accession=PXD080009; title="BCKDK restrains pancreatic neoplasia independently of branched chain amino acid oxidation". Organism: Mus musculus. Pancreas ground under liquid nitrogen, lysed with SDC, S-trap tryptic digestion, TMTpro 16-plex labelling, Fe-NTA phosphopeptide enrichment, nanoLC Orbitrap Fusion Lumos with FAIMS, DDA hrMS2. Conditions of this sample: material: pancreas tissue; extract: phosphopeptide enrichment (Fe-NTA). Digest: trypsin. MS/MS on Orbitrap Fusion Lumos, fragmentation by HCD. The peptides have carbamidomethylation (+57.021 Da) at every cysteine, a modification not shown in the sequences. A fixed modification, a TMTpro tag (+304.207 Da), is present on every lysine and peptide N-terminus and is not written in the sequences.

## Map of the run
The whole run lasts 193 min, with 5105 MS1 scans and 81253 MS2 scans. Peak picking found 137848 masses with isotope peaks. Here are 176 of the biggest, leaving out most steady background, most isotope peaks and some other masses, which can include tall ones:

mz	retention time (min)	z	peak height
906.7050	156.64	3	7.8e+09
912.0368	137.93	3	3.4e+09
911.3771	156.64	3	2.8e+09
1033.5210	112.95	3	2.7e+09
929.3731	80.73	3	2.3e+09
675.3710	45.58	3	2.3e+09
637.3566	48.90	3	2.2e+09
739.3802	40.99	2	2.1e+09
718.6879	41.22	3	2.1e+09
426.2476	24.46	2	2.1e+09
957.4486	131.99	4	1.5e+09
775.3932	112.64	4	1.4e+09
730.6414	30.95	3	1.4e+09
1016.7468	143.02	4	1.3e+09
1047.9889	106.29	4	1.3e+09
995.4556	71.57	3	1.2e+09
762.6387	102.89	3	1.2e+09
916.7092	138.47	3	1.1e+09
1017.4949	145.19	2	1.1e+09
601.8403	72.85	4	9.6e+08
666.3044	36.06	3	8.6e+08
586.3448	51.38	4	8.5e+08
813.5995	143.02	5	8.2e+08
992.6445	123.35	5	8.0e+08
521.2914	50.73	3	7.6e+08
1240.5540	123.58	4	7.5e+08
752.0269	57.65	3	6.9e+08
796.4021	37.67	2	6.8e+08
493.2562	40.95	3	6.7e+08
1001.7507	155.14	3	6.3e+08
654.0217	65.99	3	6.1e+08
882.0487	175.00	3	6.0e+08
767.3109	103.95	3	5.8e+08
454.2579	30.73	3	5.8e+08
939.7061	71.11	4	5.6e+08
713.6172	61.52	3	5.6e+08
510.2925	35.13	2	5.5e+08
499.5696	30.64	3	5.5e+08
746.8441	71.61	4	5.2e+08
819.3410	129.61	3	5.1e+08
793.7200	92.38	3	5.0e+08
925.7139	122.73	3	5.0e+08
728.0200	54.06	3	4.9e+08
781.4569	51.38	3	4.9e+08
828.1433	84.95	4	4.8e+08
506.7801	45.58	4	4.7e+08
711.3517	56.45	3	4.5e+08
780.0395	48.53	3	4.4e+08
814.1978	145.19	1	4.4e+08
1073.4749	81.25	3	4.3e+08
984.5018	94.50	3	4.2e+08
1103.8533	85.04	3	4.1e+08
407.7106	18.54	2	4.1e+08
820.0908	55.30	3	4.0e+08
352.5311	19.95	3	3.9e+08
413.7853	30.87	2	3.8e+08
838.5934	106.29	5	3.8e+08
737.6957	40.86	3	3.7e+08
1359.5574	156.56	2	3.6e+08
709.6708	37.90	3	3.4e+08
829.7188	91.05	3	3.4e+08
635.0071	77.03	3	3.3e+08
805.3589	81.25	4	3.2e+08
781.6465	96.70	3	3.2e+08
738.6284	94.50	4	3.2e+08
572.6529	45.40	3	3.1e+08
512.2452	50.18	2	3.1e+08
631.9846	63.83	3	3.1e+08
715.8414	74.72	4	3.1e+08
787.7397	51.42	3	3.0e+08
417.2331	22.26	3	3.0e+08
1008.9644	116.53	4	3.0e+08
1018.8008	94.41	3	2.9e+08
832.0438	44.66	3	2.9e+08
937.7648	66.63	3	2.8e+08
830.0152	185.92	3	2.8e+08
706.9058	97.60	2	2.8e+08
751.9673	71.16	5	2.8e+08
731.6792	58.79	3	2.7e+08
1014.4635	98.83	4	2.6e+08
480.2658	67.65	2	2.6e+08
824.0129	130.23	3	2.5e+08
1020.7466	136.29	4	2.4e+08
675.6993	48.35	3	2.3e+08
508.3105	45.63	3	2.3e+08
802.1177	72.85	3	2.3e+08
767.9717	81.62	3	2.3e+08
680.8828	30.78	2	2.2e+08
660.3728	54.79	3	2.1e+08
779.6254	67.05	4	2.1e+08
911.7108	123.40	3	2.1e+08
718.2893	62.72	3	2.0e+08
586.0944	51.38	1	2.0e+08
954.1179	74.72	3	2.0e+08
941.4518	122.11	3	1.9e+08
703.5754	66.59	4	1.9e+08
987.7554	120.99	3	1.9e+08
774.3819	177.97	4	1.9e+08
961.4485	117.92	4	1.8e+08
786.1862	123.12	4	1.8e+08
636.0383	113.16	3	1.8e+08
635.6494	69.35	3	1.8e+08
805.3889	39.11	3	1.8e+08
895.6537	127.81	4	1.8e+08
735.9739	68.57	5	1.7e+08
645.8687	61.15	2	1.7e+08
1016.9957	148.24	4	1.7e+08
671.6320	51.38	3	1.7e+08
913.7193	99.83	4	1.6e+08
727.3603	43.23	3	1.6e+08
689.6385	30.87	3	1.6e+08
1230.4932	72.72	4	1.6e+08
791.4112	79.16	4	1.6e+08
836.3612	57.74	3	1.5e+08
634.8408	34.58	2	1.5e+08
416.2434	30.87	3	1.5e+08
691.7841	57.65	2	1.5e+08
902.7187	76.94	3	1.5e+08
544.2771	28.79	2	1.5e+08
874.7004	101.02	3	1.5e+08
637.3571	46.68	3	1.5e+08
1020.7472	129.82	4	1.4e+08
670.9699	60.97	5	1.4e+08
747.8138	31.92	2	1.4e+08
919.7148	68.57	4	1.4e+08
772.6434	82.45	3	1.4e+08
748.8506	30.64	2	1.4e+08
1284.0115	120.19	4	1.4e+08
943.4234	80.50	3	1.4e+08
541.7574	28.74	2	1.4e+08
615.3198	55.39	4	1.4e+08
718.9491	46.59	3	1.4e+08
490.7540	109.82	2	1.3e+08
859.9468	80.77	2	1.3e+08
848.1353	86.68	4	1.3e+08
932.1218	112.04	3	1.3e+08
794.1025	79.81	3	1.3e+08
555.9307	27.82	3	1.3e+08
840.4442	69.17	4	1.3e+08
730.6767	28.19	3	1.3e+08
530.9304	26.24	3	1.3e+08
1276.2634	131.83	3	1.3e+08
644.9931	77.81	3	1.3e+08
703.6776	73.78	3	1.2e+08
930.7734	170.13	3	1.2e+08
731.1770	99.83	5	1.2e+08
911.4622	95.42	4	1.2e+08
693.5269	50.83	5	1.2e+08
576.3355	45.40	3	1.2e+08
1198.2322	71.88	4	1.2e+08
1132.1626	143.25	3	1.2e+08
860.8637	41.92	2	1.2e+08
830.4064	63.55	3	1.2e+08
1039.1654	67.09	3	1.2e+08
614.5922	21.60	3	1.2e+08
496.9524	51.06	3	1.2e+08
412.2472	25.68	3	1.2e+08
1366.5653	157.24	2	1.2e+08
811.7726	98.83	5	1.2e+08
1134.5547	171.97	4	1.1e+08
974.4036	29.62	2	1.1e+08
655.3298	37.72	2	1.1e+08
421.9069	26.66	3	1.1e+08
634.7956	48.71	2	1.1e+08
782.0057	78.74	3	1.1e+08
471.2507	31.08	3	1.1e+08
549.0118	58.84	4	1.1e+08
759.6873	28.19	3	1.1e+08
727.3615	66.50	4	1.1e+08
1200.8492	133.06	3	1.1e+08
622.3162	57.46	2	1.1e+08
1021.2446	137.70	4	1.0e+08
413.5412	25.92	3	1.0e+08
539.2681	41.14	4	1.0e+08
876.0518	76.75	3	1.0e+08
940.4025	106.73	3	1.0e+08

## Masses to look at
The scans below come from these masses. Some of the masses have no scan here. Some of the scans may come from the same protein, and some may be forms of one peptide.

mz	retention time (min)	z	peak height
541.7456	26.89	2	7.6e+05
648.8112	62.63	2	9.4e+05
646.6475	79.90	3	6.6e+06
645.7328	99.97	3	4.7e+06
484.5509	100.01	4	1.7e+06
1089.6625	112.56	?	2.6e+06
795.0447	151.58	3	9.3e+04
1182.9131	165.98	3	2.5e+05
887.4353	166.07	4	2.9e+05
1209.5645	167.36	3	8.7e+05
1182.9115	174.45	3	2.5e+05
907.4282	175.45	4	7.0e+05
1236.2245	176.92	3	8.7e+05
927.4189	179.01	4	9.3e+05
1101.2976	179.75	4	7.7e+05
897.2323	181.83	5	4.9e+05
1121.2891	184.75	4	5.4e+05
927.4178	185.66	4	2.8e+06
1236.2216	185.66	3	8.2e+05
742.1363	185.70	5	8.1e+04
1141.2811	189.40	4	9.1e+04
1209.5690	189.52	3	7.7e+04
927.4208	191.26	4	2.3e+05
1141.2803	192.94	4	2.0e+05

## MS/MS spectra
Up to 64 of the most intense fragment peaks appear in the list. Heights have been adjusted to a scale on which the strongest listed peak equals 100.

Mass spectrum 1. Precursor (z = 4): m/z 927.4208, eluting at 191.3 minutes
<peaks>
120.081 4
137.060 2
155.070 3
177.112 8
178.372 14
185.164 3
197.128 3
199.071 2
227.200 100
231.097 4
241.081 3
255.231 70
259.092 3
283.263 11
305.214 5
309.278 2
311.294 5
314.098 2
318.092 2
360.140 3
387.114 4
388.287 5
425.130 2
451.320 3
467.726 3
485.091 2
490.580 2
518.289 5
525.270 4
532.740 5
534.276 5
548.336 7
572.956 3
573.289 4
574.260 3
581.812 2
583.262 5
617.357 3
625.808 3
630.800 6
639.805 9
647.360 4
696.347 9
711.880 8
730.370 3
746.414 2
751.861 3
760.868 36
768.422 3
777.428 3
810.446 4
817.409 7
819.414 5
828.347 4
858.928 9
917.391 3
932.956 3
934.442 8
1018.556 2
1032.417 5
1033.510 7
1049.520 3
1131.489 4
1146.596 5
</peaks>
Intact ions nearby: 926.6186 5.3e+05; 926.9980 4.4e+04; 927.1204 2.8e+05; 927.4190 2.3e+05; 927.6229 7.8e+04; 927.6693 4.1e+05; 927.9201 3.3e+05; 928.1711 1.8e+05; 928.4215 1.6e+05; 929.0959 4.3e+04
Identified fragments:
ion	m/z
intact tag	305.21
y(3)-H3PO4	318.09
int TEE	360.14
y(4)-H3PO4	485.09
b(3)-H3PO4	518.29
b(7)^2	532.74
b(8)-H3PO4^2	534.28
b(8)-H2O^2	574.26
b(8)^2	583.26
b(9)-H2O^2	630.80
b(9)^2	639.81
b(10)-H3PO4^2	647.36
b(10)^2	696.35
b(11)-H3PO4^2	711.88
b(5)-H3PO4	730.37
b(11)-H2O^2	751.86
b(11)^2	760.87
b(12)-H3PO4^2	768.42
b(12)^2	817.41
b(5)	828.35
b(13)-H2O^2	858.93
y(5)-H3PO4	917.39
y(6)-H3PO4	1032.42
y(7)-H3PO4	1131.49
First choice: GSS(+79.97)PDVHTLLEITEESDAVLVDKS(+79.97)DS(+79.97)D (prob. 75%); GS(+79.97)SPDVHTLLEITEESDAVLVDKS(+79.97)DS(+79.97)D (prob. 15%)
Too few site-determining ions to place the modification firmly.
From: Caveolae-associated protein 1 (Cavin1, O54724)

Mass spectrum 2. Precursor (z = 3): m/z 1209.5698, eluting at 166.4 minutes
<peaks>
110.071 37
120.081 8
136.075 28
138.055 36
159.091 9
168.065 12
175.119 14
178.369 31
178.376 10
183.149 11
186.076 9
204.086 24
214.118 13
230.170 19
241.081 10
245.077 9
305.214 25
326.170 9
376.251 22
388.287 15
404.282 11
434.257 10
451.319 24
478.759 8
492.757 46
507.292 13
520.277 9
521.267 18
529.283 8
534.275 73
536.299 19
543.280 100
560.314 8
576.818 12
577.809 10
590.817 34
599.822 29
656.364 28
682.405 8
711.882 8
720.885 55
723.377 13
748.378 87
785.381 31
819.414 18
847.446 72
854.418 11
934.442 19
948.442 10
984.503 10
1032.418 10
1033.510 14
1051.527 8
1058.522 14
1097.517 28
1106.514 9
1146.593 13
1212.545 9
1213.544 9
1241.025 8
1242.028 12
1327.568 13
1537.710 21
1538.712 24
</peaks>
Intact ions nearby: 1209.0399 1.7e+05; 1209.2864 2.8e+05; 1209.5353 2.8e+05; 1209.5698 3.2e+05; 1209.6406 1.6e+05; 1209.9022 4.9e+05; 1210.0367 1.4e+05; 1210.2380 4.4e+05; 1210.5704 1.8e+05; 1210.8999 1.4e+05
Identified fragments:
ion	m/z
immonium H	110.07
intact tag	305.21
b(7)^2	492.76
b(8)-H2O^2	534.28
b(3)	536.30
b(8)^2	543.28
b(9)-H2O^2	590.82
b(9)^2	599.82
b(10)^2	656.36
b(11)-H2O^2	711.88
b(11)^2	720.89
b(5)	748.38
b(6)	847.45
b(7)	984.50
y(6)-H2O	1032.42
y(7)-H3PO4	1051.53
First choice: GSSPDVHTLLEITEES(+79.97)DAVLVDKS(+79.97)DSD (prob. 30%); GSSPDVHTLLEITEES(+79.97)DAVLVDKSDS(+79.97)D (prob. 20%); GSSPDVHTLLEITEESDAVLVDKS(+79.97)DS(+79.97)D (prob. 20%); GSSPDVHTLLEIT(+79.97)EESDAVLVDKS(+79.97)DSD (prob. 10%); another sequence or form (prob. 20%)
Too few site-determining ions to place the modification firmly.
From: Caveolae-associated protein 1 (Cavin1, O54724), if the peptide is right

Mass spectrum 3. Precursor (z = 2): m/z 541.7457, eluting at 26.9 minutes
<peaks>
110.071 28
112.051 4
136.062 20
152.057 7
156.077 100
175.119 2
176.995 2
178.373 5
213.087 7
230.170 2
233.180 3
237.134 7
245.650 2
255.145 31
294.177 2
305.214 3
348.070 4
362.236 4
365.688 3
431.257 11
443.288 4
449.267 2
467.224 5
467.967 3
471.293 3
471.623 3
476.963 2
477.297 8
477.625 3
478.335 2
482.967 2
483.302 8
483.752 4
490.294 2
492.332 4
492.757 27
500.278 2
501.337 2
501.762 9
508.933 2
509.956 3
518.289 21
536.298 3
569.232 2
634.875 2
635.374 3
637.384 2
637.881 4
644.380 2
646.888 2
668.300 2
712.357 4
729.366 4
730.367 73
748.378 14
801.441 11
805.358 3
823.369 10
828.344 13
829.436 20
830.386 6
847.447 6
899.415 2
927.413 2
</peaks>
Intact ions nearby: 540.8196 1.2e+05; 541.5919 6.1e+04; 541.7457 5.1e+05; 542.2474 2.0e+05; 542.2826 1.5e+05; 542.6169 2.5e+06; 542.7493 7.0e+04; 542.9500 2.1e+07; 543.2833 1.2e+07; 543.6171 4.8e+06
Identified fragments:
ion	m/z
immonium H	110.07
y(1)	156.08
int PD	213.09
y(2)-H2O	237.13
y(2)	255.15
intact tag	305.21
b(1)	362.24
b(2)-H2O	431.26
b(2)	449.27
y(4)	467.22
precursor-H3PO4^2	492.76
b(3)-H3PO4	518.29
b(5)-H3PO4	730.37
b(5)	828.34
b(6)-H3PO4	829.44
a(6)	899.42
b(6)	927.41
First choice: GSS(+79.97)PDVH (prob. 95%)
From: Caveolae-associated protein 1 (Cavin1, O54724)

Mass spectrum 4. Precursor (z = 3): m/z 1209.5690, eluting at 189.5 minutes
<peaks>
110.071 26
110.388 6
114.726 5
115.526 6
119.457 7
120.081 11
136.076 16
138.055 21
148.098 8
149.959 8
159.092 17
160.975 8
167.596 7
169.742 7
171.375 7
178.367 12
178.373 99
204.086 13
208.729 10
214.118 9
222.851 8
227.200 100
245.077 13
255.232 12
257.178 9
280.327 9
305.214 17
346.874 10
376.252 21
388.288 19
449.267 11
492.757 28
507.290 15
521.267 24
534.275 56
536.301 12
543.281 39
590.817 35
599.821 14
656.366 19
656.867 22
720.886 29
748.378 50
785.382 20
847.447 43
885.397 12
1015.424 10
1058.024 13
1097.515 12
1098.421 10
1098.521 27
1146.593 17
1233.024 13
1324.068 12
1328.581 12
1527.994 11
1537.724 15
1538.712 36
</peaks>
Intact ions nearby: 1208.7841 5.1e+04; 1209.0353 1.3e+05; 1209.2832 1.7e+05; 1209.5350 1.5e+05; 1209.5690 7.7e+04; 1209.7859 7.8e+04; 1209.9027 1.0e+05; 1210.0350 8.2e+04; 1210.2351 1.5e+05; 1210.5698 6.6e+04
Identified fragments:
ion	m/z
immonium H	110.07
intact tag	305.21
b(2)	449.27
b(7)^2	492.76
b(8)-H2O^2	534.28
b(3)	536.30
b(8)^2	543.28
b(9)-H2O^2	590.82
b(9)^2	599.82
b(10)^2	656.37
b(10)^2 M+1	656.87
b(11)^2	720.89
b(5)	748.38
b(6)	847.45
b(17)^2	1058.02
First choice: GSSPDVHTLLEITEESDAVLVDKS(+79.97)DS(+79.97)D (prob. 75%); GSSPDVHTLLEITEES(+79.97)DAVLVDKS(+79.97)DSD (prob. 5%); another sequence or form (prob. 20%)
Too few site-determining ions to place the modification firmly.
From: Caveolae-associated protein 1 (Cavin1, O54724), if the peptide is right

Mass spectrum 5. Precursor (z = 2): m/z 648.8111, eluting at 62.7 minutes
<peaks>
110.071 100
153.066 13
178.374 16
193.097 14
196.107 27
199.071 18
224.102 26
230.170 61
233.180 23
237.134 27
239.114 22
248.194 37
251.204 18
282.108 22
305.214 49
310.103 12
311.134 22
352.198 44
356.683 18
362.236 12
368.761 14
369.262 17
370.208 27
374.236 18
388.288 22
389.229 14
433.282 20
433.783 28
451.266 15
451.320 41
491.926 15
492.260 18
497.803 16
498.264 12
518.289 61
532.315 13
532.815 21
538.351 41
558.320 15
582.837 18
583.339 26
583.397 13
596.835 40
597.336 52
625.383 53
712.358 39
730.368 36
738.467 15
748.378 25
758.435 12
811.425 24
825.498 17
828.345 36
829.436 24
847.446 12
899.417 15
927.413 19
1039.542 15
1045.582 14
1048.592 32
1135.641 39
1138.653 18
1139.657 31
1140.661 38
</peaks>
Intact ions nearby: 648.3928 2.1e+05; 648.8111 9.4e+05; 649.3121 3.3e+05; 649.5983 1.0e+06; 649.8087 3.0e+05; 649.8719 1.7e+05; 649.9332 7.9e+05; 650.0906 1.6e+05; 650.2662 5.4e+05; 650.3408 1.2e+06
Against scan 3, this peptide measures about 214.13 Da heavier. Shared peaks include scan 3's b(1), b(5) and b(6). Shifted by that mass: that scan's y(1) to 370.21 (y(3) here).
Identified fragments:
ion	m/z
immonium H	110.07
intact tag	305.21
y(3)-H2O	352.20
b(1)	362.24
y(3)	370.21
y(4)-H2O	451.27
b(3)-H3PO4	518.29
b(5)-H3PO4	730.37
b(5)	828.35
b(6)-H3PO4	829.44
a(6)	899.42
b(6)	927.41
First choice: GSS(+79.97)PDVHTL (prob. 70%); GS(+79.97)SPDVHTL (prob. 30%)
Too few site-determining ions to place the modification firmly.
From: Caveolae-associated protein 1 (Cavin1, O54724)

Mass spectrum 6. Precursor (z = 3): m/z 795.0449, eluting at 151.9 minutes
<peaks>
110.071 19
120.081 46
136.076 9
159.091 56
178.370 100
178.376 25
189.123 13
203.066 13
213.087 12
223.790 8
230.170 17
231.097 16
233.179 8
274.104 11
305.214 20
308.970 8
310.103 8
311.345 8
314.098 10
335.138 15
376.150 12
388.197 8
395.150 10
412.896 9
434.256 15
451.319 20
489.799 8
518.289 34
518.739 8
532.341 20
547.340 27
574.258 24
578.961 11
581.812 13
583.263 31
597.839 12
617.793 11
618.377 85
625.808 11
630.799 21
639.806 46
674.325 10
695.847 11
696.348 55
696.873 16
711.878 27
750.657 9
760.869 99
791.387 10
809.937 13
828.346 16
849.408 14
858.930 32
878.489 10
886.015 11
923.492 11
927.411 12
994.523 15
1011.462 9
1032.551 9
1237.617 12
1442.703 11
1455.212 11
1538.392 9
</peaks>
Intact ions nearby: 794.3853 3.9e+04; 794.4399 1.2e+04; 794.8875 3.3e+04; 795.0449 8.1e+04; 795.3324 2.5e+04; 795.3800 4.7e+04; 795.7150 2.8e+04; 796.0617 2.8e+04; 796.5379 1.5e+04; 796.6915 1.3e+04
Identified fragments:
ion	m/z
immonium H	110.07
y(2)	189.12
int SDA	274.10
intact tag	305.21
b(3)-H3PO4	518.29
b(8)-H2O^2	574.26
b(8)^2	583.26
b(9)-H2O^2	630.80
b(9)^2	639.81
b(10)^2	696.35
b(11)-H3PO4^2	711.88
b(11)^2	760.87
b(5)	828.35
b(13)-H2O^2	858.93
b(6)	927.41
First choice: GSS(+79.97)PDVHTLLEITEESDAV (prob. 85%); GS(+79.97)SPDVHTLLEITEESDAV (prob. 15%)
Too few site-determining ions to place the modification firmly.
From: Caveolae-associated protein 1 (Cavin1, O54724)

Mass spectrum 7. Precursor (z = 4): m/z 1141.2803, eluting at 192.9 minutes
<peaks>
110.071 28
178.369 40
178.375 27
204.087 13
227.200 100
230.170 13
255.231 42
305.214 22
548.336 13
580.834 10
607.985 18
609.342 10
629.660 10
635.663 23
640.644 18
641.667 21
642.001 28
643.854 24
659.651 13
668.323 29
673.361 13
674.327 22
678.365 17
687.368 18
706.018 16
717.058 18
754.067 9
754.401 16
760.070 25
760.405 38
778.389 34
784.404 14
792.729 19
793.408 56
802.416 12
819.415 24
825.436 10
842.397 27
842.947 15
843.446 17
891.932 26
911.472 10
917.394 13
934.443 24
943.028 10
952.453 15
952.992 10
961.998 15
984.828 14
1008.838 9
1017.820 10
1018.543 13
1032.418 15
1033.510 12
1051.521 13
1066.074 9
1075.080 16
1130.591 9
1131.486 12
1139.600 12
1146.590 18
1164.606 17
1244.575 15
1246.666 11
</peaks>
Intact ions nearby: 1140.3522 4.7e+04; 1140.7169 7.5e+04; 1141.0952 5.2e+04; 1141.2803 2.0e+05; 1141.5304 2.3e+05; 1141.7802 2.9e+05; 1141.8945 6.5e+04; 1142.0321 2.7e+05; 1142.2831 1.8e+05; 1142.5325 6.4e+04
Identified fragments:
ion	m/z
immonium H	110.07
intact tag	305.21
b(8)^2	580.83
b(9)^2	609.34
b(15)^3	640.64
b(10)-H3PO4^2	643.85
b(16)^3	674.33
b(11)-H3PO4^2	687.37
b(5)	778.39
b(19)^3	792.73
b(13)-H3PO4^2	793.41
b(13)^2	842.40
b(14)-H3PO4^2	842.95
b(14)-H3PO4^2 M+1	843.45
b(14)^2	891.93
b(15)-H3PO4^2	911.47
y(5)-H3PO4	917.39
b(16)-H3PO4^2	962.00
b(17)-H3PO4^2	1018.54
y(6)-H3PO4	1032.42
b(18)-H3PO4^2	1075.08
y(7)-H3PO4	1131.49
b(19)-H3PO4^2	1139.60
y(8)-H3PO4	1244.58
b(21)-H3PO4^2	1246.67
First choice: GEATDLLRGS(+79.97)SPDVHTLLEITEESDAVLVDKS(+79.97)DS(+79.97)D (prob. 45%); GEATDLLRGSS(+79.97)PDVHTLLEITEESDAVLVDKS(+79.97)DS(+79.97)D (prob. 35%); GEATDLLRGS(+79.97)SPDVHTLLEITEES(+79.97)DAVLVDKSDS(+79.97)D (prob. 5%); another sequence or form (prob. 15%)
Too few site-determining ions to place the modification firmly.
From: Caveolae-associated protein 1 (Cavin1, O54724)

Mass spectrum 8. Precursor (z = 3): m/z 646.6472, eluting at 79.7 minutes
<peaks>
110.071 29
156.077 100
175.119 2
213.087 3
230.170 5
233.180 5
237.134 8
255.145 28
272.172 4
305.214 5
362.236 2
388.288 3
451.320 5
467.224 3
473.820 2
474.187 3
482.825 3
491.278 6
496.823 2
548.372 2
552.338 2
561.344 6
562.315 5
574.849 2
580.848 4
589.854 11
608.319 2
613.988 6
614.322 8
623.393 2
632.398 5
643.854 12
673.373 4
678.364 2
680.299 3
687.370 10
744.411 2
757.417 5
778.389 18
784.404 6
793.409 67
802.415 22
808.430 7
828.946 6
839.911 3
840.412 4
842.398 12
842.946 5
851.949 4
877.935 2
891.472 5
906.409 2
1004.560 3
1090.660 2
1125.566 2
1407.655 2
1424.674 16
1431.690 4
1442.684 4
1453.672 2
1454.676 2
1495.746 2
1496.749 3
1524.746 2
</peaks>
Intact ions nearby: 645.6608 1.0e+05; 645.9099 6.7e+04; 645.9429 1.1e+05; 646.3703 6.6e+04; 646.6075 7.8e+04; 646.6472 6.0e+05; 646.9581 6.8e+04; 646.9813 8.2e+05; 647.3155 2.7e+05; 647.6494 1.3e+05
Relative to scan 3, the neutral mass is about 855.44 Da heavier. Shared peaks include that scan's b(1), y(1), y(2) and y(4).
Identified fragments:
ion	m/z
immonium H	110.07
y(1)	156.08
int PD	213.09
y(2)-H2O	237.13
y(2)	255.15
intact tag	305.21
b(1)	362.24
y(4)	467.22
b(2)	491.28
b(3)	562.32
precursor-H3PO4^3	613.99
precursor-H3PO4^3 M+1	614.32
b(10)-H3PO4^2	643.85
y(7)-H3PO4	680.30
b(11)-H3PO4^2	687.37
b(5)	778.39
b(13)-H3PO4^2	793.41
b(13)^2	842.40
b(14)-H3PO4^2	842.95
b(6)	891.47
b(7)	1004.56
b(11)-NH3	1454.68
First choice: GEATDLLRGS(+79.97)SPDVH (prob. 80%); GEATDLLRGSS(+79.97)PDVH (prob. 20%)
Too few site-determining ions to place the modification firmly.
From: Caveolae-associated protein 1 (Cavin1, O54724)

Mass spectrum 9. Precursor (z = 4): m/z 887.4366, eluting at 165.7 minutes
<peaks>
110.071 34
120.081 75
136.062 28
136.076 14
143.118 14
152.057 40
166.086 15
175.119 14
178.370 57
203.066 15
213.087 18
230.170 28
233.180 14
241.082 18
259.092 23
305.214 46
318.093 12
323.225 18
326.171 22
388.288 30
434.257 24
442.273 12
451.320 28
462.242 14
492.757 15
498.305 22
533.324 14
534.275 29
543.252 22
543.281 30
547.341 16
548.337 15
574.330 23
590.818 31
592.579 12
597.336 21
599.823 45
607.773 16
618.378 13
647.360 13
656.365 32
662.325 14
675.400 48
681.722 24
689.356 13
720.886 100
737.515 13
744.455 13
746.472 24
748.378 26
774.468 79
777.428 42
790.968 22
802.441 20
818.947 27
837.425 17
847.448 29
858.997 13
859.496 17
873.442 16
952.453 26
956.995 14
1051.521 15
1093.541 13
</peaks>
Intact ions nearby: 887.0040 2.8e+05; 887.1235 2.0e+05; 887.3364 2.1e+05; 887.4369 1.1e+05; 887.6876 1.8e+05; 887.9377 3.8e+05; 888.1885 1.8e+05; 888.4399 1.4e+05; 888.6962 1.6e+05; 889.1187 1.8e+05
Identified fragments:
ion	m/z
immonium H	110.07
y(2)-H3PO4	203.07
intact tag	305.21
y(3)-H3PO4	318.09
b(7)^2	492.76
b(8)-H2O^2	534.28
b(8)^2	543.28
b(9)-H2O^2	590.82
b(9)^2	599.82
b(10)-H2O^2	647.36
b(10)^2	656.37
b(11)^2	720.89
b(5)	748.38
b(12)^2	777.43
b(13)-H2O^2	818.95
y(5)-H3PO4	837.43
b(6)	847.45
y(6)-H3PO4	952.45
b(15)^2	957.00
y(7)-H3PO4	1051.52
b(18)^2	1093.54
First choice: GSSPDVHTLLEITEESDAVLVDKSDS(+79.97)D (prob. 95%)
From: Caveolae-associated protein 1 (Cavin1, O54724)

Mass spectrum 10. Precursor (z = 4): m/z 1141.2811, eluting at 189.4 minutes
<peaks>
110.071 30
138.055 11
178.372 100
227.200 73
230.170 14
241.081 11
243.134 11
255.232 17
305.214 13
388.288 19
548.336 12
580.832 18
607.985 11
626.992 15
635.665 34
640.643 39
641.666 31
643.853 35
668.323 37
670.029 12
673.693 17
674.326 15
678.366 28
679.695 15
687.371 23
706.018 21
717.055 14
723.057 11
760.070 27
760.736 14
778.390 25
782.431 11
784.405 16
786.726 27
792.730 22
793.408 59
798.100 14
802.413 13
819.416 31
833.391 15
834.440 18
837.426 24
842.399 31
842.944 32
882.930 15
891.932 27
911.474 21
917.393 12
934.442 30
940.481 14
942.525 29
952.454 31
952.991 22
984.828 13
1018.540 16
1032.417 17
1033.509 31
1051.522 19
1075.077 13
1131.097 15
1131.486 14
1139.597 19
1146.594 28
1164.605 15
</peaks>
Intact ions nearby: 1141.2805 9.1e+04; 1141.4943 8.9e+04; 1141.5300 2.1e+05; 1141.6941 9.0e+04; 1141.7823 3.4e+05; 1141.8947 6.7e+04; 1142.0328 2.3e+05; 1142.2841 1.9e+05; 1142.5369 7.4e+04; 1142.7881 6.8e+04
Identified fragments:
ion	m/z
immonium H	110.07
int LE	243.13
intact tag	305.21
int DK	548.34
b(8)^2	580.83
b(15)^3	640.64
b(10)-H3PO4^2	643.85
b(16)^3	674.33
b(11)-H3PO4^2	687.37
b(5)	778.39
b(19)^3	792.73
b(13)-H3PO4^2	793.41
b(13)-H2O^2	833.39
y(5)-H3PO4	837.43
b(13)^2	842.40
b(14)-H3PO4^2	842.94
b(14)-H2O^2	882.93
b(14)^2	891.93
b(15)-H3PO4^2	911.47
y(5)-H2O	917.39
y(6)-H3PO4	952.45
b(17)-H3PO4^2	1018.54
y(6)-H2O	1032.42
y(7)-H3PO4	1051.52
b(18)-H3PO4^2	1075.08
y(7)-H2O	1131.49
b(19)-H3PO4^2	1139.60
y(8)-H3PO4	1164.61
First choice: GEATDLLRGS(+79.97)SPDVHTLLEITEES(+79.97)DAVLVDKSDS(+79.97)D (prob. 25%); GEATDLLRGS(+79.97)SPDVHTLLEITEES(+79.97)DAVLVDKS(+79.97)DSD (prob. 20%); GEATDLLRGSS(+79.97)PDVHTLLEITEES(+79.97)DAVLVDKSDS(+79.97)D (prob. 10%); GEATDLLRGS(+79.97)SPDVHTLLEIT(+79.97)EESDAVLVDKSDS(+79.97)D (prob. 10%); another sequence or form (prob. 35%)
Too few site-determining ions to place the modification firmly.
From: Caveolae-associated protein 1 (Cavin1, O54724), if the peptide is right

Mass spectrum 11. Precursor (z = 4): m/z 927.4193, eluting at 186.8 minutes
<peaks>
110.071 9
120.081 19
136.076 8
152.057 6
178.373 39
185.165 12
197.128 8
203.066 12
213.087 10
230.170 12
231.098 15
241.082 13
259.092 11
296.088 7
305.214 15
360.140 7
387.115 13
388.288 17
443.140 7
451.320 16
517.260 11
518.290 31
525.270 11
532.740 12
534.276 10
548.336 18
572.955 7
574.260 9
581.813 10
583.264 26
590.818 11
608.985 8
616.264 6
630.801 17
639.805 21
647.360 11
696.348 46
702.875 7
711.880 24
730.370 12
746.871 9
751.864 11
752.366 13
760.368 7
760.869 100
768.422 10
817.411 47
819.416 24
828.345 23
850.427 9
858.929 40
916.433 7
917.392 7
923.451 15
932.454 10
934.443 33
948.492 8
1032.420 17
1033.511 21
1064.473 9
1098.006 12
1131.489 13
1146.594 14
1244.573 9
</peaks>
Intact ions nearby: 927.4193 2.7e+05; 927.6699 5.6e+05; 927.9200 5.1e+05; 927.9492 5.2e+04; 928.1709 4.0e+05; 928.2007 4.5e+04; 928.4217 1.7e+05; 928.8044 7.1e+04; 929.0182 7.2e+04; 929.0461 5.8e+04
Against scan 6, the neutral mass is about 1323.54 Da heavier. Recurring here: that scan's b(5), b(8)^2, b(9)^2, b(10)^2 and b(11)^2.
Identified fragments:
ion	m/z
immonium H	110.07
y(2)-H3PO4	203.07
int PD	213.09
int TE	231.10
int EE-H2O	241.08
int EE	259.09
intact tag	305.21
int TEE	360.14
b(3)-H3PO4	518.29
b(7)^2	532.74
b(8)-H3PO4^2	534.28
int DK	548.34
b(8)-H2O^2	574.26
b(8)^2	583.26
b(9)-H3PO4^2	590.82
b(3)	616.26
b(9)-H2O^2	630.80
b(9)^2	639.81
b(10)-H3PO4^2	647.36
b(10)^2	696.35
b(11)-H3PO4^2	711.88
b(5)-H3PO4	730.37
b(11)-H2O^2	751.86
b(11)-H2O^2 M+1	752.37
b(11)^2	760.87
b(12)-H3PO4^2	768.42
b(12)^2	817.41
b(5)	828.35
b(13)-H2O^2	858.93
y(5)-H3PO4	917.39
b(14)-H2O^2	923.45
b(14)^2	932.45
y(6)-H3PO4	1032.42
b(7)	1064.47
b(17)^2	1098.01
y(7)-H3PO4	1131.49
y(8)-H3PO4	1244.57
First choice: GSS(+79.97)PDVHTLLEITEESDAVLVDKS(+79.97)DS(+79.97)D (prob. 85%); GS(+79.97)SPDVHTLLEITEESDAVLVDKS(+79.97)DS(+79.97)D (prob. 15%)
Too few site-determining ions to place the modification firmly.
From: Caveolae-associated protein 1 (Cavin1, O54724)

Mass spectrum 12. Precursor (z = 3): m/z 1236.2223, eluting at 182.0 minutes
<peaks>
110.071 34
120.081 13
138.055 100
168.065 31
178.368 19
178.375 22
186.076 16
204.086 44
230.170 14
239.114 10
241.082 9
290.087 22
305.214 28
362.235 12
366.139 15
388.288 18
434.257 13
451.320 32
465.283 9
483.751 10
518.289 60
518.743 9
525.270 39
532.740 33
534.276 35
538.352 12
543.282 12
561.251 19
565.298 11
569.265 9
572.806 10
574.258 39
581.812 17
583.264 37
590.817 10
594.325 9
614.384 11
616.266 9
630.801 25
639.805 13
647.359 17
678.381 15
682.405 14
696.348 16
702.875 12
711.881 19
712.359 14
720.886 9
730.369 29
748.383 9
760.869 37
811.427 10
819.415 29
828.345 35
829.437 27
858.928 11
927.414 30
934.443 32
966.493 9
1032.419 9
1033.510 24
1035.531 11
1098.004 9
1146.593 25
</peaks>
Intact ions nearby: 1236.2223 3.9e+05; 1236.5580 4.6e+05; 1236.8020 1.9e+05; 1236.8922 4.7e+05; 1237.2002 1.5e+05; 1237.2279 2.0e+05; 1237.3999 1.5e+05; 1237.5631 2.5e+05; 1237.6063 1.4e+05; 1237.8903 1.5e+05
Same neutral mass as scan 11, at another charge, but 5 min earlier. Recurring here: scan 11's b(3), b(5), b(7)^2, b(8)^2, b(9)^2, b(10)^2, b(11)^2 and b(17)^2.
Identified fragments:
ion	m/z
immonium H	110.07
int HT	239.11
intact tag	305.21
b(1)	362.24
int HTLL	465.28
b(7)-H3PO4^2	483.75
b(3)-H3PO4	518.29
b(7)^2	532.74
b(8)-H3PO4^2	534.28
b(8)-H2O^2	574.26
b(8)^2	583.26
b(9)-H3PO4^2	590.82
b(3)	616.27
b(9)-H2O^2	630.80
b(9)^2	639.81
b(10)-H3PO4^2	647.36
b(10)^2	696.35
b(11)-H3PO4^2	711.88
b(5)-H3PO4	730.37
b(11)^2	760.87
b(5)	828.35
b(6)-H3PO4	829.44
b(13)-H2O^2	858.93
b(6)	927.41
b(7)-H3PO4	966.49
y(6)-H3PO4	1032.42
b(17)^2	1098.00
First choice: GSS(+79.97)PDVHTLLEITEESDAVLVDKS(+79.97)DS(+79.97)D (prob. 65%); GS(+79.97)SPDVHTLLEITEESDAVLVDKS(+79.97)DS(+79.97)D (prob. 10%); another sequence or form (prob. 25%)
Too few site-determining ions to place the modification firmly.
From: Caveolae-associated protein 1 (Cavin1, O54724), if the peptide is right

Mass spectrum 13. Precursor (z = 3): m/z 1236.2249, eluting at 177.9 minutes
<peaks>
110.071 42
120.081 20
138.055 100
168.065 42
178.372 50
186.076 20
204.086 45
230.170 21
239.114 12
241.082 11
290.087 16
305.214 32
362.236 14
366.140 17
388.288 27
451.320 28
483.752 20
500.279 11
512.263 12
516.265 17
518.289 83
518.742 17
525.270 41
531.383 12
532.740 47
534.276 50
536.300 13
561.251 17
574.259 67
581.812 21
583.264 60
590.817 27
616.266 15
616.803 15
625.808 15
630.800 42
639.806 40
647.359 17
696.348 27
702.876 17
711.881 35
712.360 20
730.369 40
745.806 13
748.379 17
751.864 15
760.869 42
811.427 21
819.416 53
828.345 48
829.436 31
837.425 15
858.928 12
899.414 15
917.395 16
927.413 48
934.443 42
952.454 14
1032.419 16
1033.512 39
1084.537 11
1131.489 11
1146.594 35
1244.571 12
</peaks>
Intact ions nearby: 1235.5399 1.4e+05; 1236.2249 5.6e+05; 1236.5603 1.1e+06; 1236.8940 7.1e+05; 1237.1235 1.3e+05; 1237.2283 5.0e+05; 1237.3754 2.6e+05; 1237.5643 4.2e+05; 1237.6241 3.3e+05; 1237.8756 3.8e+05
Same neutral mass as scan 11, at another charge, but 9 min earlier. Recurring here: that scan's b(3), b(5), b(7)^2, b(8)^2, b(9)^2, b(10)^2 and b(11)^2.
Identified fragments:
ion	m/z
immonium H	110.07
int HT	239.11
intact tag	305.21
b(1)	362.24
b(7)-H3PO4^2	483.75
b(3)-H3PO4	518.29
b(7)^2	532.74
b(8)-H3PO4^2	534.28
b(8)-H2O^2	574.26
b(8)^2	583.26
b(9)-H3PO4^2	590.82
b(3)	616.27
b(9)-H2O^2	630.80
b(9)^2	639.81
b(10)-H3PO4^2	647.36
b(10)^2	696.35
b(11)-H3PO4^2	711.88
b(5)-H3PO4	730.37
b(11)-H2O^2	751.86
b(11)^2	760.87
b(5)	828.35
b(6)-H3PO4	829.44
b(13)-H2O^2	858.93
a(6)	899.41
y(5)-H3PO4	917.40
b(6)	927.41
y(6)-H3PO4	1032.42
b(18)-H3PO4^2	1084.54
y(7)-H3PO4	1131.49
y(8)-H3PO4	1244.57
First choice: GSS(+79.97)PDVHTLLEITEESDAVLVDKS(+79.97)DS(+79.97)D (prob. 80%); GS(+79.97)SPDVHTLLEITEESDAVLVDKS(+79.97)DS(+79.97)D (prob. 10%)
Too few site-determining ions to place the modification firmly.
From: Caveolae-associated protein 1 (Cavin1, O54724)

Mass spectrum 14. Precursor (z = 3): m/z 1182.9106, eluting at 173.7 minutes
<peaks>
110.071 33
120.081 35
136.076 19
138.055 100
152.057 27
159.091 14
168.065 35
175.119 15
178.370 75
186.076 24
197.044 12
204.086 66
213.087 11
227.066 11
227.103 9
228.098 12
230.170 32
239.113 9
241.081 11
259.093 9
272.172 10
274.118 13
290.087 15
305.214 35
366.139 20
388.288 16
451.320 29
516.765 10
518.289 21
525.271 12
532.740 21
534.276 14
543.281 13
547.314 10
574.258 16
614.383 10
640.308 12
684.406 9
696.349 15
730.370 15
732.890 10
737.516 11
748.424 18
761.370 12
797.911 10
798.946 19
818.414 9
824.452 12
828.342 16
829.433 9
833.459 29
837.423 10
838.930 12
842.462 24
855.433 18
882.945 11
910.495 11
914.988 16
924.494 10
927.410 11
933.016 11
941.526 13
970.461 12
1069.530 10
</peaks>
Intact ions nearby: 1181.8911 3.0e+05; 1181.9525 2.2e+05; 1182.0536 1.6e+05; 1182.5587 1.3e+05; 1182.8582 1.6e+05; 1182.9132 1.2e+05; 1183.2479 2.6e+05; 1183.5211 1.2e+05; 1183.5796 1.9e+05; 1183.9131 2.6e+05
Against scan 11, the neutral mass is about 159.94 Da lighter. Shared peaks include scan 11's b(5), b(7)^2 and b(10)^2.
Identified fragments:
ion	m/z
immonium H	110.07
intact tag	305.21
b(3)-H3PO4	518.29
b(7)^2	532.74
b(8)-H3PO4^2	534.28
b(8)-H2O^2	574.26
b(10)^2	696.35
b(5)-H3PO4	730.37
b(5)	828.34
b(6)-H3PO4	829.43
y(5)-H2O	837.42
y(5)	855.43
b(6)	927.41
y(6)	970.46
y(7)	1069.53
First choice: GSS(+79.97)PDVHTLLEITEESDAVLVDKSDSD (prob. 75%); GS(+79.97)SPDVHTLLEITEESDAVLVDKSDSD (prob. 15%)
Too few site-determining ions to place the modification firmly.
From: Caveolae-associated protein 1 (Cavin1, O54724)

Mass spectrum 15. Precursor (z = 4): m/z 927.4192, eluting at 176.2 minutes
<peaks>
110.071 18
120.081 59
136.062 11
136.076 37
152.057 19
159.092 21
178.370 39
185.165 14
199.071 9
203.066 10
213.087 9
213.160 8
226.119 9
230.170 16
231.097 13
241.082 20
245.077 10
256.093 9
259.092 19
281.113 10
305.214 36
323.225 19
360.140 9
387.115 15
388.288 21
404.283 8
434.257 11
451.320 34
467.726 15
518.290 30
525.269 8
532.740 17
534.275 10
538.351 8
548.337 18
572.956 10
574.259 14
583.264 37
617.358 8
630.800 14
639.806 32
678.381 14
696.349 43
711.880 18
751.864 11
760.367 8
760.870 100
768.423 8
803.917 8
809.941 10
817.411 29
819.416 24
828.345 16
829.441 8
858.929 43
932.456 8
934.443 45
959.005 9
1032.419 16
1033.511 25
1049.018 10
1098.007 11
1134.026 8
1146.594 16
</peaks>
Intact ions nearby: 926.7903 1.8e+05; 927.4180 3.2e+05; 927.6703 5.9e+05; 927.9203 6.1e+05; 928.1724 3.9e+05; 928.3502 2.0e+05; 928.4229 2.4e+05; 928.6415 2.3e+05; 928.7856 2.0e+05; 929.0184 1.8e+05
The same precursor as scan 11, but 11 min earlier. The peaks in common include that scan's b(7)^2, b(8)^2, b(9)^2, b(10)^2, b(11)^2, b(12)^2, b(14)^2 and b(17)^2.
Identified fragments:
ion	m/z
immonium H	110.07
int VL-CO	185.17
y(2)-H3PO4	203.07
int PD	213.09
int VL	213.16
int TE	231.10
int EE-H2O	241.08
int EE	259.09
intact tag	305.21
int TEE	360.14
b(3)-H3PO4	518.29
b(7)^2	532.74
b(8)-H3PO4^2	534.28
int DK	548.34
b(8)-H2O^2	574.26
b(8)^2	583.26
b(9)-H2O^2	630.80
b(9)^2	639.81
b(10)^2	696.35
b(11)-H3PO4^2	711.88
b(11)-H2O^2	751.86
b(11)^2	760.87
b(12)-H3PO4^2	768.42
b(12)^2	817.41
b(5)	828.35
b(6)-H3PO4	829.44
b(13)-H2O^2	858.93
b(14)^2	932.46
y(6)-H3PO4	1032.42
b(17)-H3PO4^2	1049.02
b(17)^2	1098.01
First choice: GSS(+79.97)PDVHTLLEITEESDAVLVDKS(+79.97)DS(+79.97)D (prob. 85%); GS(+79.97)SPDVHTLLEITEESDAVLVDKS(+79.97)DS(+79.97)D (prob. 10%)
Too few site-determining ions to place the modification firmly.
From: Caveolae-associated protein 1 (Cavin1, O54724)

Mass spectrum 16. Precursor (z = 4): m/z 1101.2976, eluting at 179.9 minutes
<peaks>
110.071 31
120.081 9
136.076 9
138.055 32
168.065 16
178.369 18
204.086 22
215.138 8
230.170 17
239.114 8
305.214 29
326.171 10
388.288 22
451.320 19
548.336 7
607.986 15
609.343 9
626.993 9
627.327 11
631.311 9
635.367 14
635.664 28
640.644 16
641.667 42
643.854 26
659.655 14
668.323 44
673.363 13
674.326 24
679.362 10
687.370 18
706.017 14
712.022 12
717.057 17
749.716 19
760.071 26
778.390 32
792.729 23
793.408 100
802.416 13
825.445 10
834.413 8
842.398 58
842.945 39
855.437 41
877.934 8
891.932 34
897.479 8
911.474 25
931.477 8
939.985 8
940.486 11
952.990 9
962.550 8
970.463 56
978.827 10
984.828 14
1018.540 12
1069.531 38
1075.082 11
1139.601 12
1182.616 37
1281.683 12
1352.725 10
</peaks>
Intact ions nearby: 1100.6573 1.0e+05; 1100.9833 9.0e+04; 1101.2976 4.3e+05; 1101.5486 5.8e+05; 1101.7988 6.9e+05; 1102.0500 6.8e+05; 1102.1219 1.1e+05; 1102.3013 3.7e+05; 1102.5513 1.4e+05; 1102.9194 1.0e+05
Identified fragments:
ion	m/z
immonium H	110.07
int TL	215.14
int HT	239.11
intact tag	305.21
int DK	548.34
b(9)^2	609.34
int DKS	635.37
b(15)^3	640.64
b(10)-H3PO4^2	643.85
b(16)^3	674.33
b(11)-H3PO4^2	687.37
b(17)^3	712.02
b(18)^3	749.72
b(5)	778.39
b(19)^3	792.73
b(13)-H3PO4^2	793.41
b(13)^2	842.40
b(14)-H3PO4^2	842.95
y(5)	855.44
b(14)^2	891.93
b(15)-H3PO4^2	911.47
y(6)	970.46
b(17)-H3PO4^2	1018.54
y(7)	1069.53
b(18)-H3PO4^2	1075.08
b(19)-H3PO4^2	1139.60
y(8)	1182.62
y(9)	1281.68
y(10)	1352.73
First choice: GEATDLLRGS(+79.97)SPDVHTLLEITEESDAVLVDKSDSD (prob. 60%); GEATDLLRGSS(+79.97)PDVHTLLEITEESDAVLVDKSDSD (prob. 35%)
Too few site-determining ions to place the modification firmly.
From: Caveolae-associated protein 1 (Cavin1, O54724)

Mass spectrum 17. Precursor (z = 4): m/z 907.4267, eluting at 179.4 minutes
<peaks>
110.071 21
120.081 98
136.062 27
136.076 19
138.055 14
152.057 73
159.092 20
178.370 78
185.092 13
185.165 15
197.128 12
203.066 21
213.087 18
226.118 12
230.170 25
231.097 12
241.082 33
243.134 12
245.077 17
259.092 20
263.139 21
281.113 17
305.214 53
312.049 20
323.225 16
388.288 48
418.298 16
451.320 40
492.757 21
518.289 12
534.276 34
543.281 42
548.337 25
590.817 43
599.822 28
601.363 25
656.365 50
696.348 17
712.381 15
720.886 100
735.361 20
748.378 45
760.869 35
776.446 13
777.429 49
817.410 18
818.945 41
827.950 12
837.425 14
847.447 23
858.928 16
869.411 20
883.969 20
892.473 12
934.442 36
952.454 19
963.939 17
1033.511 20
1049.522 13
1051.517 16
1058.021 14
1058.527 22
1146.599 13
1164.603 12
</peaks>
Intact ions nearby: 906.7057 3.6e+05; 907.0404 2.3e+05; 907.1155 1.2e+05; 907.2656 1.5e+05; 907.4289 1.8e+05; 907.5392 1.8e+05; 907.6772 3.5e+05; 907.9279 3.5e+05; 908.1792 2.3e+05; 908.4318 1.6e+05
Compared with scan 9, this peptide measures about 79.96 Da heavier. Shared peaks include scan 9's b(5), b(6), b(7)^2, b(8)^2, b(9)^2, b(10)^2, b(11)^2 and b(12)^2.
Identified fragments:
ion	m/z
immonium H	110.07
y(2)-H3PO4	203.07
intact tag	305.21
b(7)^2	492.76
b(3)-H2O	518.29
b(8)-H2O^2	534.28
b(8)^2	543.28
b(9)-H2O^2	590.82
b(9)^2	599.82
b(10)^2	656.37
b(11)^2	720.89
b(5)	748.38
b(12)^2	777.43
b(13)-H2O^2	818.95
b(13)^2	827.95
y(5)-H3PO4	837.43
b(6)	847.45
b(14)^2	892.47
y(6)-H3PO4	952.45
y(7)-H3PO4	1051.52
y(8)-H3PO4	1164.60
First choice: GSSPDVHTLLEITEES(+79.97)DAVLVDKSDS(+79.97)D (prob. 85%); GSSPDVHTLLEITEES(+79.97)DAVLVDKS(+79.97)DSD (prob. 5%); GSSPDVHTLLEIT(+79.97)EESDAVLVDKSDS(+79.97)D (prob. 5%)
Too few site-determining ions to place the modification firmly.
From: Caveolae-associated protein 1 (Cavin1, O54724)

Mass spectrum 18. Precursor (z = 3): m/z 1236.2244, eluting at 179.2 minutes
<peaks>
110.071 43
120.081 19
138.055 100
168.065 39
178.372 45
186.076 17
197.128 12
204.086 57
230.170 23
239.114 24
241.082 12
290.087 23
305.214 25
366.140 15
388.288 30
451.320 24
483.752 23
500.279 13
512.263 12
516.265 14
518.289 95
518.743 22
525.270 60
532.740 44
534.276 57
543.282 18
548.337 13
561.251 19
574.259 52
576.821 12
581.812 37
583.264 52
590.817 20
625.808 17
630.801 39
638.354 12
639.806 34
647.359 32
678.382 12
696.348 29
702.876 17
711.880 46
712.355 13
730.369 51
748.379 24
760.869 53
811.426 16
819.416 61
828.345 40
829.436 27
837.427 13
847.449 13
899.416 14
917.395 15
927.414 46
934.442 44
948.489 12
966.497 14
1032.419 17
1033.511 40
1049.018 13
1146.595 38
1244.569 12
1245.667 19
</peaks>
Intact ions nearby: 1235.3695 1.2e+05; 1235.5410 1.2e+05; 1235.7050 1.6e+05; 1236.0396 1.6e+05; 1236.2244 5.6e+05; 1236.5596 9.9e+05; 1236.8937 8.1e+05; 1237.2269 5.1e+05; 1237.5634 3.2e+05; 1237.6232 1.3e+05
The same neutral mass as scan 11, in a different charge state, but 8 min earlier. The peaks in common include that scan's b(5), b(7)^2, b(8)^2, b(9)^2, b(10)^2 and b(11)^2.
Identified fragments:
ion	m/z
immonium H	110.07
int HT	239.11
intact tag	305.21
b(7)-H3PO4^2	483.75
b(3)-H3PO4	518.29
b(7)^2	532.74
b(8)-H3PO4^2	534.28
int DK	548.34
b(8)-H2O^2	574.26
b(8)^2	583.26
b(9)-H3PO4^2	590.82
b(9)-H2O^2	630.80
b(9)^2	639.81
b(10)-H3PO4^2	647.36
b(10)^2	696.35
b(11)-H3PO4^2	711.88
b(5)-H3PO4	730.37
b(11)^2	760.87
b(5)	828.35
b(6)-H3PO4	829.44
a(6)	899.42
y(5)-H3PO4	917.40
b(6)	927.41
b(7)-H3PO4	966.50
y(6)-H3PO4	1032.42
b(17)-H3PO4^2	1049.02
y(8)-H3PO4	1244.57
First choice: GSS(+79.97)PDVHTLLEITEESDAVLVDKS(+79.97)DS(+79.97)D (prob. 80%); GS(+79.97)SPDVHTLLEITEESDAVLVDKS(+79.97)DS(+79.97)D (prob. 10%)
Too few site-determining ions to place the modification firmly.
From: Caveolae-associated protein 1 (Cavin1, O54724)

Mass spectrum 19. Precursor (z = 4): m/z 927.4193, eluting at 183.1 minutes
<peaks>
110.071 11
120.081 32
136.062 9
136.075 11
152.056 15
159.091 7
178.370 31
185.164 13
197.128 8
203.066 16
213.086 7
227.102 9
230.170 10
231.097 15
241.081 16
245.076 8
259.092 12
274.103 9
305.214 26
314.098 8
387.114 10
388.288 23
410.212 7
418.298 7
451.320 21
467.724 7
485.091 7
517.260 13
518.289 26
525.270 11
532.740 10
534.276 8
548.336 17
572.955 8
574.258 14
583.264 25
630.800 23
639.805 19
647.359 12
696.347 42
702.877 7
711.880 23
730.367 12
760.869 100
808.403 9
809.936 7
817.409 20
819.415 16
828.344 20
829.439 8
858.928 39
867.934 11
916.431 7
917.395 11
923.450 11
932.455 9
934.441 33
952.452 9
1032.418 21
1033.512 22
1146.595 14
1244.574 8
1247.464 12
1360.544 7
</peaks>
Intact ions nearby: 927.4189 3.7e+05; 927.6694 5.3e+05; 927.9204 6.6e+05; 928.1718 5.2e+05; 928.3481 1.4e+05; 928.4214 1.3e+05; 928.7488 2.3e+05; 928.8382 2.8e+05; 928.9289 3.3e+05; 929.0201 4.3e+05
The same precursor as scan 11, but 4 min earlier. Recurring here: scan 11's b(5), b(7)^2, b(8)^2, b(9)^2, b(10)^2, b(11)^2, b(12)^2 and b(14)^2.
Identified fragments:
ion	m/z
immonium H	110.07
y(2)-H3PO4	203.07
int PD	213.09
int TE	231.10
int EE-H2O	241.08
int EE	259.09
int SDA	274.10
intact tag	305.21
y(4)-H3PO4	485.09
b(3)-H3PO4	518.29
b(7)^2	532.74
b(8)-H3PO4^2	534.28
int DK	548.34
b(8)-H2O^2	574.26
b(8)^2	583.26
b(9)-H2O^2	630.80
b(9)^2	639.81
b(10)-H3PO4^2	647.36
b(10)^2	696.35
b(11)-H3PO4^2	711.88
b(5)-H3PO4	730.37
b(11)^2	760.87
b(12)-H2O^2	808.40
b(12)^2	817.41
b(5)	828.34
b(6)-H3PO4	829.44
b(13)-H2O^2	858.93
b(13)^2	867.93
y(5)-H3PO4	917.40
b(14)-H2O^2	923.45
b(14)^2	932.46
y(6)-H3PO4	1032.42
y(8)-H3PO4	1244.57
First choice: GSS(+79.97)PDVHTLLEITEESDAVLVDKS(+79.97)DS(+79.97)D (prob. 85%); GS(+79.97)SPDVHTLLEITEESDAVLVDKS(+79.97)DS(+79.97)D (prob. 10%)
Too few site-determining ions to place the modification firmly.
From: Caveolae-associated protein 1 (Cavin1, O54724)

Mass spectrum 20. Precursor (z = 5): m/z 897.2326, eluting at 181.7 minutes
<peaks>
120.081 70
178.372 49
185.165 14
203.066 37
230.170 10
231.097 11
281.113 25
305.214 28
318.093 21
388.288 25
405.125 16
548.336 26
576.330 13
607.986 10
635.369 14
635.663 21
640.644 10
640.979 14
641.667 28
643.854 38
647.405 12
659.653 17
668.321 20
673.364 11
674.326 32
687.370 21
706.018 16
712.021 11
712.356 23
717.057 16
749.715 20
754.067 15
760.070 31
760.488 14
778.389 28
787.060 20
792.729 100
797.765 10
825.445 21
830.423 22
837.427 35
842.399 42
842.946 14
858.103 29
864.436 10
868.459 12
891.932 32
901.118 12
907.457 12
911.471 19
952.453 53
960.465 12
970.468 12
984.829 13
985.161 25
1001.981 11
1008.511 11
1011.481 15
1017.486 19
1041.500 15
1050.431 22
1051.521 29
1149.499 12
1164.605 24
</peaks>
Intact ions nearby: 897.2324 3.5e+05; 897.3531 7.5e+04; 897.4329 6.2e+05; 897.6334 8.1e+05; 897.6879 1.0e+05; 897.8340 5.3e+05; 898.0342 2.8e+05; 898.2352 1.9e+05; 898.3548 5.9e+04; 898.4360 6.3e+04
Identified fragments:
ion	m/z
y(2)-H3PO4	203.07
int TE	231.10
intact tag	305.21
y(3)-H3PO4	318.09
y(4)-H3PO4	405.13
int DK	548.34
int DKS	635.37
b(15)^3	640.64
b(15)^3 M+1	640.98
b(10)-H3PO4^2	643.85
int VDK	647.41
b(16)^3	674.33
b(11)-H3PO4^2	687.37
b(17)^3	712.02
b(17)^3 M+1	712.36
b(18)^3	749.72
int LVDK	760.49
b(5)	778.39
b(19)^3	792.73
b(20)^3	830.42
y(5)-H3PO4	837.43
b(13)^2	842.40
b(14)-H3PO4^2	842.95
b(14)^2	891.93
b(15)-H3PO4^2	911.47
y(6)-H3PO4	952.45
b(15)^2	960.47
b(16)-H2O^2	1001.98
b(25)^3	1017.49
y(6)	1050.43
y(7)-H3PO4	1051.52
y(7)	1149.50
y(8)-H3PO4	1164.61
First choice: GEATDLLRGS(+79.97)SPDVHTLLEITEESDAVLVDKSDS(+79.97)D (prob. 70%); GEATDLLRGSS(+79.97)PDVHTLLEITEESDAVLVDKSDS(+79.97)D (prob. 25%)
Too few site-determining ions to place the modification firmly.
From: Caveolae-associated protein 1 (Cavin1, O54724)

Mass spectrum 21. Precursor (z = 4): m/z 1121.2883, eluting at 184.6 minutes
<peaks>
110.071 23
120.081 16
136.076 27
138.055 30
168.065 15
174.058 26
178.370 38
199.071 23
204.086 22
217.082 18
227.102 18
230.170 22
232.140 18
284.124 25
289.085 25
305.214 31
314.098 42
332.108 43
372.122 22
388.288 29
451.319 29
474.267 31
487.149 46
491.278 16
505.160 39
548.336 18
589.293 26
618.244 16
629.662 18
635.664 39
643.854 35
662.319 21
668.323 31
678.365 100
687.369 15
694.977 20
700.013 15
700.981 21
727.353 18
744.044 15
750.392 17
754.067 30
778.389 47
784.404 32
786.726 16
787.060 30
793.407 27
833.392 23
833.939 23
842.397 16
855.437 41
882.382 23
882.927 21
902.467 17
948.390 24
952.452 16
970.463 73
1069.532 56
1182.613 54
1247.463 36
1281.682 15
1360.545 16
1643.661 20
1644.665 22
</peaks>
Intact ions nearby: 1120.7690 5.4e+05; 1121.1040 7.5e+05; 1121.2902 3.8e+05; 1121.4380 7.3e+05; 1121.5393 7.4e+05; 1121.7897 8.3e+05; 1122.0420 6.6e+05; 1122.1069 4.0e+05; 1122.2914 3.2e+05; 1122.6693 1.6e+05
Identified fragments:
ion	m/z
immonium H	110.07
intact tag	305.21
int ESD-H2O	314.10
int ESD	332.11
b(2)	491.28
b(10)-H3PO4^2	643.85
b(16)^3	700.98
b(11)-H3PO4^2	727.35
a(5)	750.39
b(5)	778.39
b(13)-H3PO4^2	833.39
y(5)	855.44
b(13)^2	882.38
b(14)-H3PO4^2	882.93
y(6)-H2O	952.45
y(6)	970.46
y(7)	1069.53
y(8)	1182.61
y(9)	1281.68
First choice: GEATDLLRGS(+79.97)S(+79.97)PDVHTLLEITEESDAVLVDKSDSD (prob. 80%); another sequence or form (prob. 20%)
From: Caveolae-associated protein 1 (Cavin1, O54724), if the peptide is right

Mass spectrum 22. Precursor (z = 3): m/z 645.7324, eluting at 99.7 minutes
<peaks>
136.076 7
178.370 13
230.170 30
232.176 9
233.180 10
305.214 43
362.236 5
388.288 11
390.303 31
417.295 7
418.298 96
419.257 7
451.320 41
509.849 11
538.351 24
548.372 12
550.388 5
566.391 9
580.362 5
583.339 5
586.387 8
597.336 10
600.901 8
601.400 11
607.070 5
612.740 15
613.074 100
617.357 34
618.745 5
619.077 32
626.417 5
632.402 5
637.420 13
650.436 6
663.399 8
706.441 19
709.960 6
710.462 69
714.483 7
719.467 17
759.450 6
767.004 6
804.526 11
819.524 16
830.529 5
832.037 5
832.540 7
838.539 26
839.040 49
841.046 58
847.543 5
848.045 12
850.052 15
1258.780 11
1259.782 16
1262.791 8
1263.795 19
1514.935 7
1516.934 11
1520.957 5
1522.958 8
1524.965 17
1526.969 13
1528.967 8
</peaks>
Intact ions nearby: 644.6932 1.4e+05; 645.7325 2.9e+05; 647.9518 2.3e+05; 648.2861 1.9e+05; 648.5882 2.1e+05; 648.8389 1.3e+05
Identified fragments:
ion	m/z
intact tag	305.21
a(1)	390.30
b(1)	418.30
y(1)	451.32
b(4)^2	509.85
y(2)	538.35
b(5)^2	566.39
b(3)	586.39
b(6)-H3PO4^2	600.90
int PAK	601.40
precursor-H3PO4^3	613.07
y(6)-H3PO4^2	626.42
y(3)	637.42
b(7)-H3PO4^2	650.44
y(4)-H3PO4	706.44
y(8)-H3PO4^2	710.46
int PAKL	714.48
y(8)^2	759.45
y(5)-H3PO4	819.52
First choice: LPAKLS(+79.97)VSK (prob. 99%)
From: Caveolae-associated protein 1 (Cavin1, O54724)

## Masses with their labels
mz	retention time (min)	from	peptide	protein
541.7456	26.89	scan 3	GSS(+79.97)PDVH	Cavin1
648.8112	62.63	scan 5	GSS(+79.97)PDVHTL (site uncertain)	Cavin1
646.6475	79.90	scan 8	GEATDLLRGS(+79.97)SPDVH (site uncertain)	Cavin1
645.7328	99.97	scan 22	LPAKLS(+79.97)VSK	Cavin1
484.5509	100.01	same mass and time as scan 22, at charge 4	LPAKLS(+79.97)VSK	Cavin1
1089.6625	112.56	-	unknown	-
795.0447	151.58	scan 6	GSS(+79.97)PDVHTLLEITEESDAV (site uncertain)	Cavin1
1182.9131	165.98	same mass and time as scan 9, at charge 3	GSSPDVHTLLEITEESDAVLVDKSDS(+79.97)D	Cavin1
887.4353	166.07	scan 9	GSSPDVHTLLEITEESDAVLVDKSDS(+79.97)D	Cavin1
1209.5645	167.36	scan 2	GSSPDVHTLLEITEES(+79.97)DAVLVDKS(+79.97)DSD (only a guess)	Cavin1, if the peptide is right
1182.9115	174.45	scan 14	GSS(+79.97)PDVHTLLEITEESDAVLVDKSDSD (site uncertain)	Cavin1
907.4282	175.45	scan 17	GSSPDVHTLLEITEES(+79.97)DAVLVDKSDS(+79.97)D (site uncertain)	Cavin1
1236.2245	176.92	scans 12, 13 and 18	GSS(+79.97)PDVHTLLEITEESDAVLVDKS(+79.97)DS(+79.97)D (site uncertain)	Cavin1
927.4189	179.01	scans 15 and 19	GSS(+79.97)PDVHTLLEITEESDAVLVDKS(+79.97)DS(+79.97)D (site uncertain)	Cavin1
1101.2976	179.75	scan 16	GEATDLLRGS(+79.97)SPDVHTLLEITEESDAVLVDKSDSD (site uncertain)	Cavin1
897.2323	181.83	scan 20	GEATDLLRGS(+79.97)SPDVHTLLEITEESDAVLVDKSDS(+79.97)D (site uncertain)	Cavin1
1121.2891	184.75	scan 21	GEATDLLRGS(+79.97)S(+79.97)PDVHTLLEITEESDAVLVDKSDSD (uncertain)	Cavin1, if the peptide is right
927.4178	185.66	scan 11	GSS(+79.97)PDVHTLLEITEESDAVLVDKS(+79.97)DS(+79.97)D (site uncertain)	Cavin1
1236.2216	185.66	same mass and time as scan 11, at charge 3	GSS(+79.97)PDVHTLLEITEESDAVLVDKS(+79.97)DS(+79.97)D (site uncertain)	Cavin1
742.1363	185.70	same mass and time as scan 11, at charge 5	GSS(+79.97)PDVHTLLEITEESDAVLVDKS(+79.97)DS(+79.97)D (site uncertain)	Cavin1
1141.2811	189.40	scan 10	GEATDLLRGS(+79.97)SPDVHTLLEITEES(+79.97)DAVLVDKSDS(+79.97)D (only a guess)	Cavin1, if the peptide is right
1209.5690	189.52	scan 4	GSSPDVHTLLEITEESDAVLVDKS(+79.97)DS(+79.97)D (uncertain)	Cavin1, if the peptide is right
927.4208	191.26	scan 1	GSS(+79.97)PDVHTLLEITEESDAVLVDKS(+79.97)DS(+79.97)D (site uncertain)	Cavin1
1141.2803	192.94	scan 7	GEATDLLRGS(+79.97)SPDVHTLLEITEESDAVLVDKS(+79.97)DS(+79.97)D (site uncertain)	Cavin1

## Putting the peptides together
- Scans 1, 3, 5, 6, 7, 8, 9, 11, 13, 14, 15, 16, 17, 18, 19, 20 and 22: 7 peptides of Caveolae-associated protein 1 (Cavin1, O54724). These scans cover residues 164-172 and 358-392 of its 392 residues. Scans 2, 4, 10, 12 and 21 may belong here too.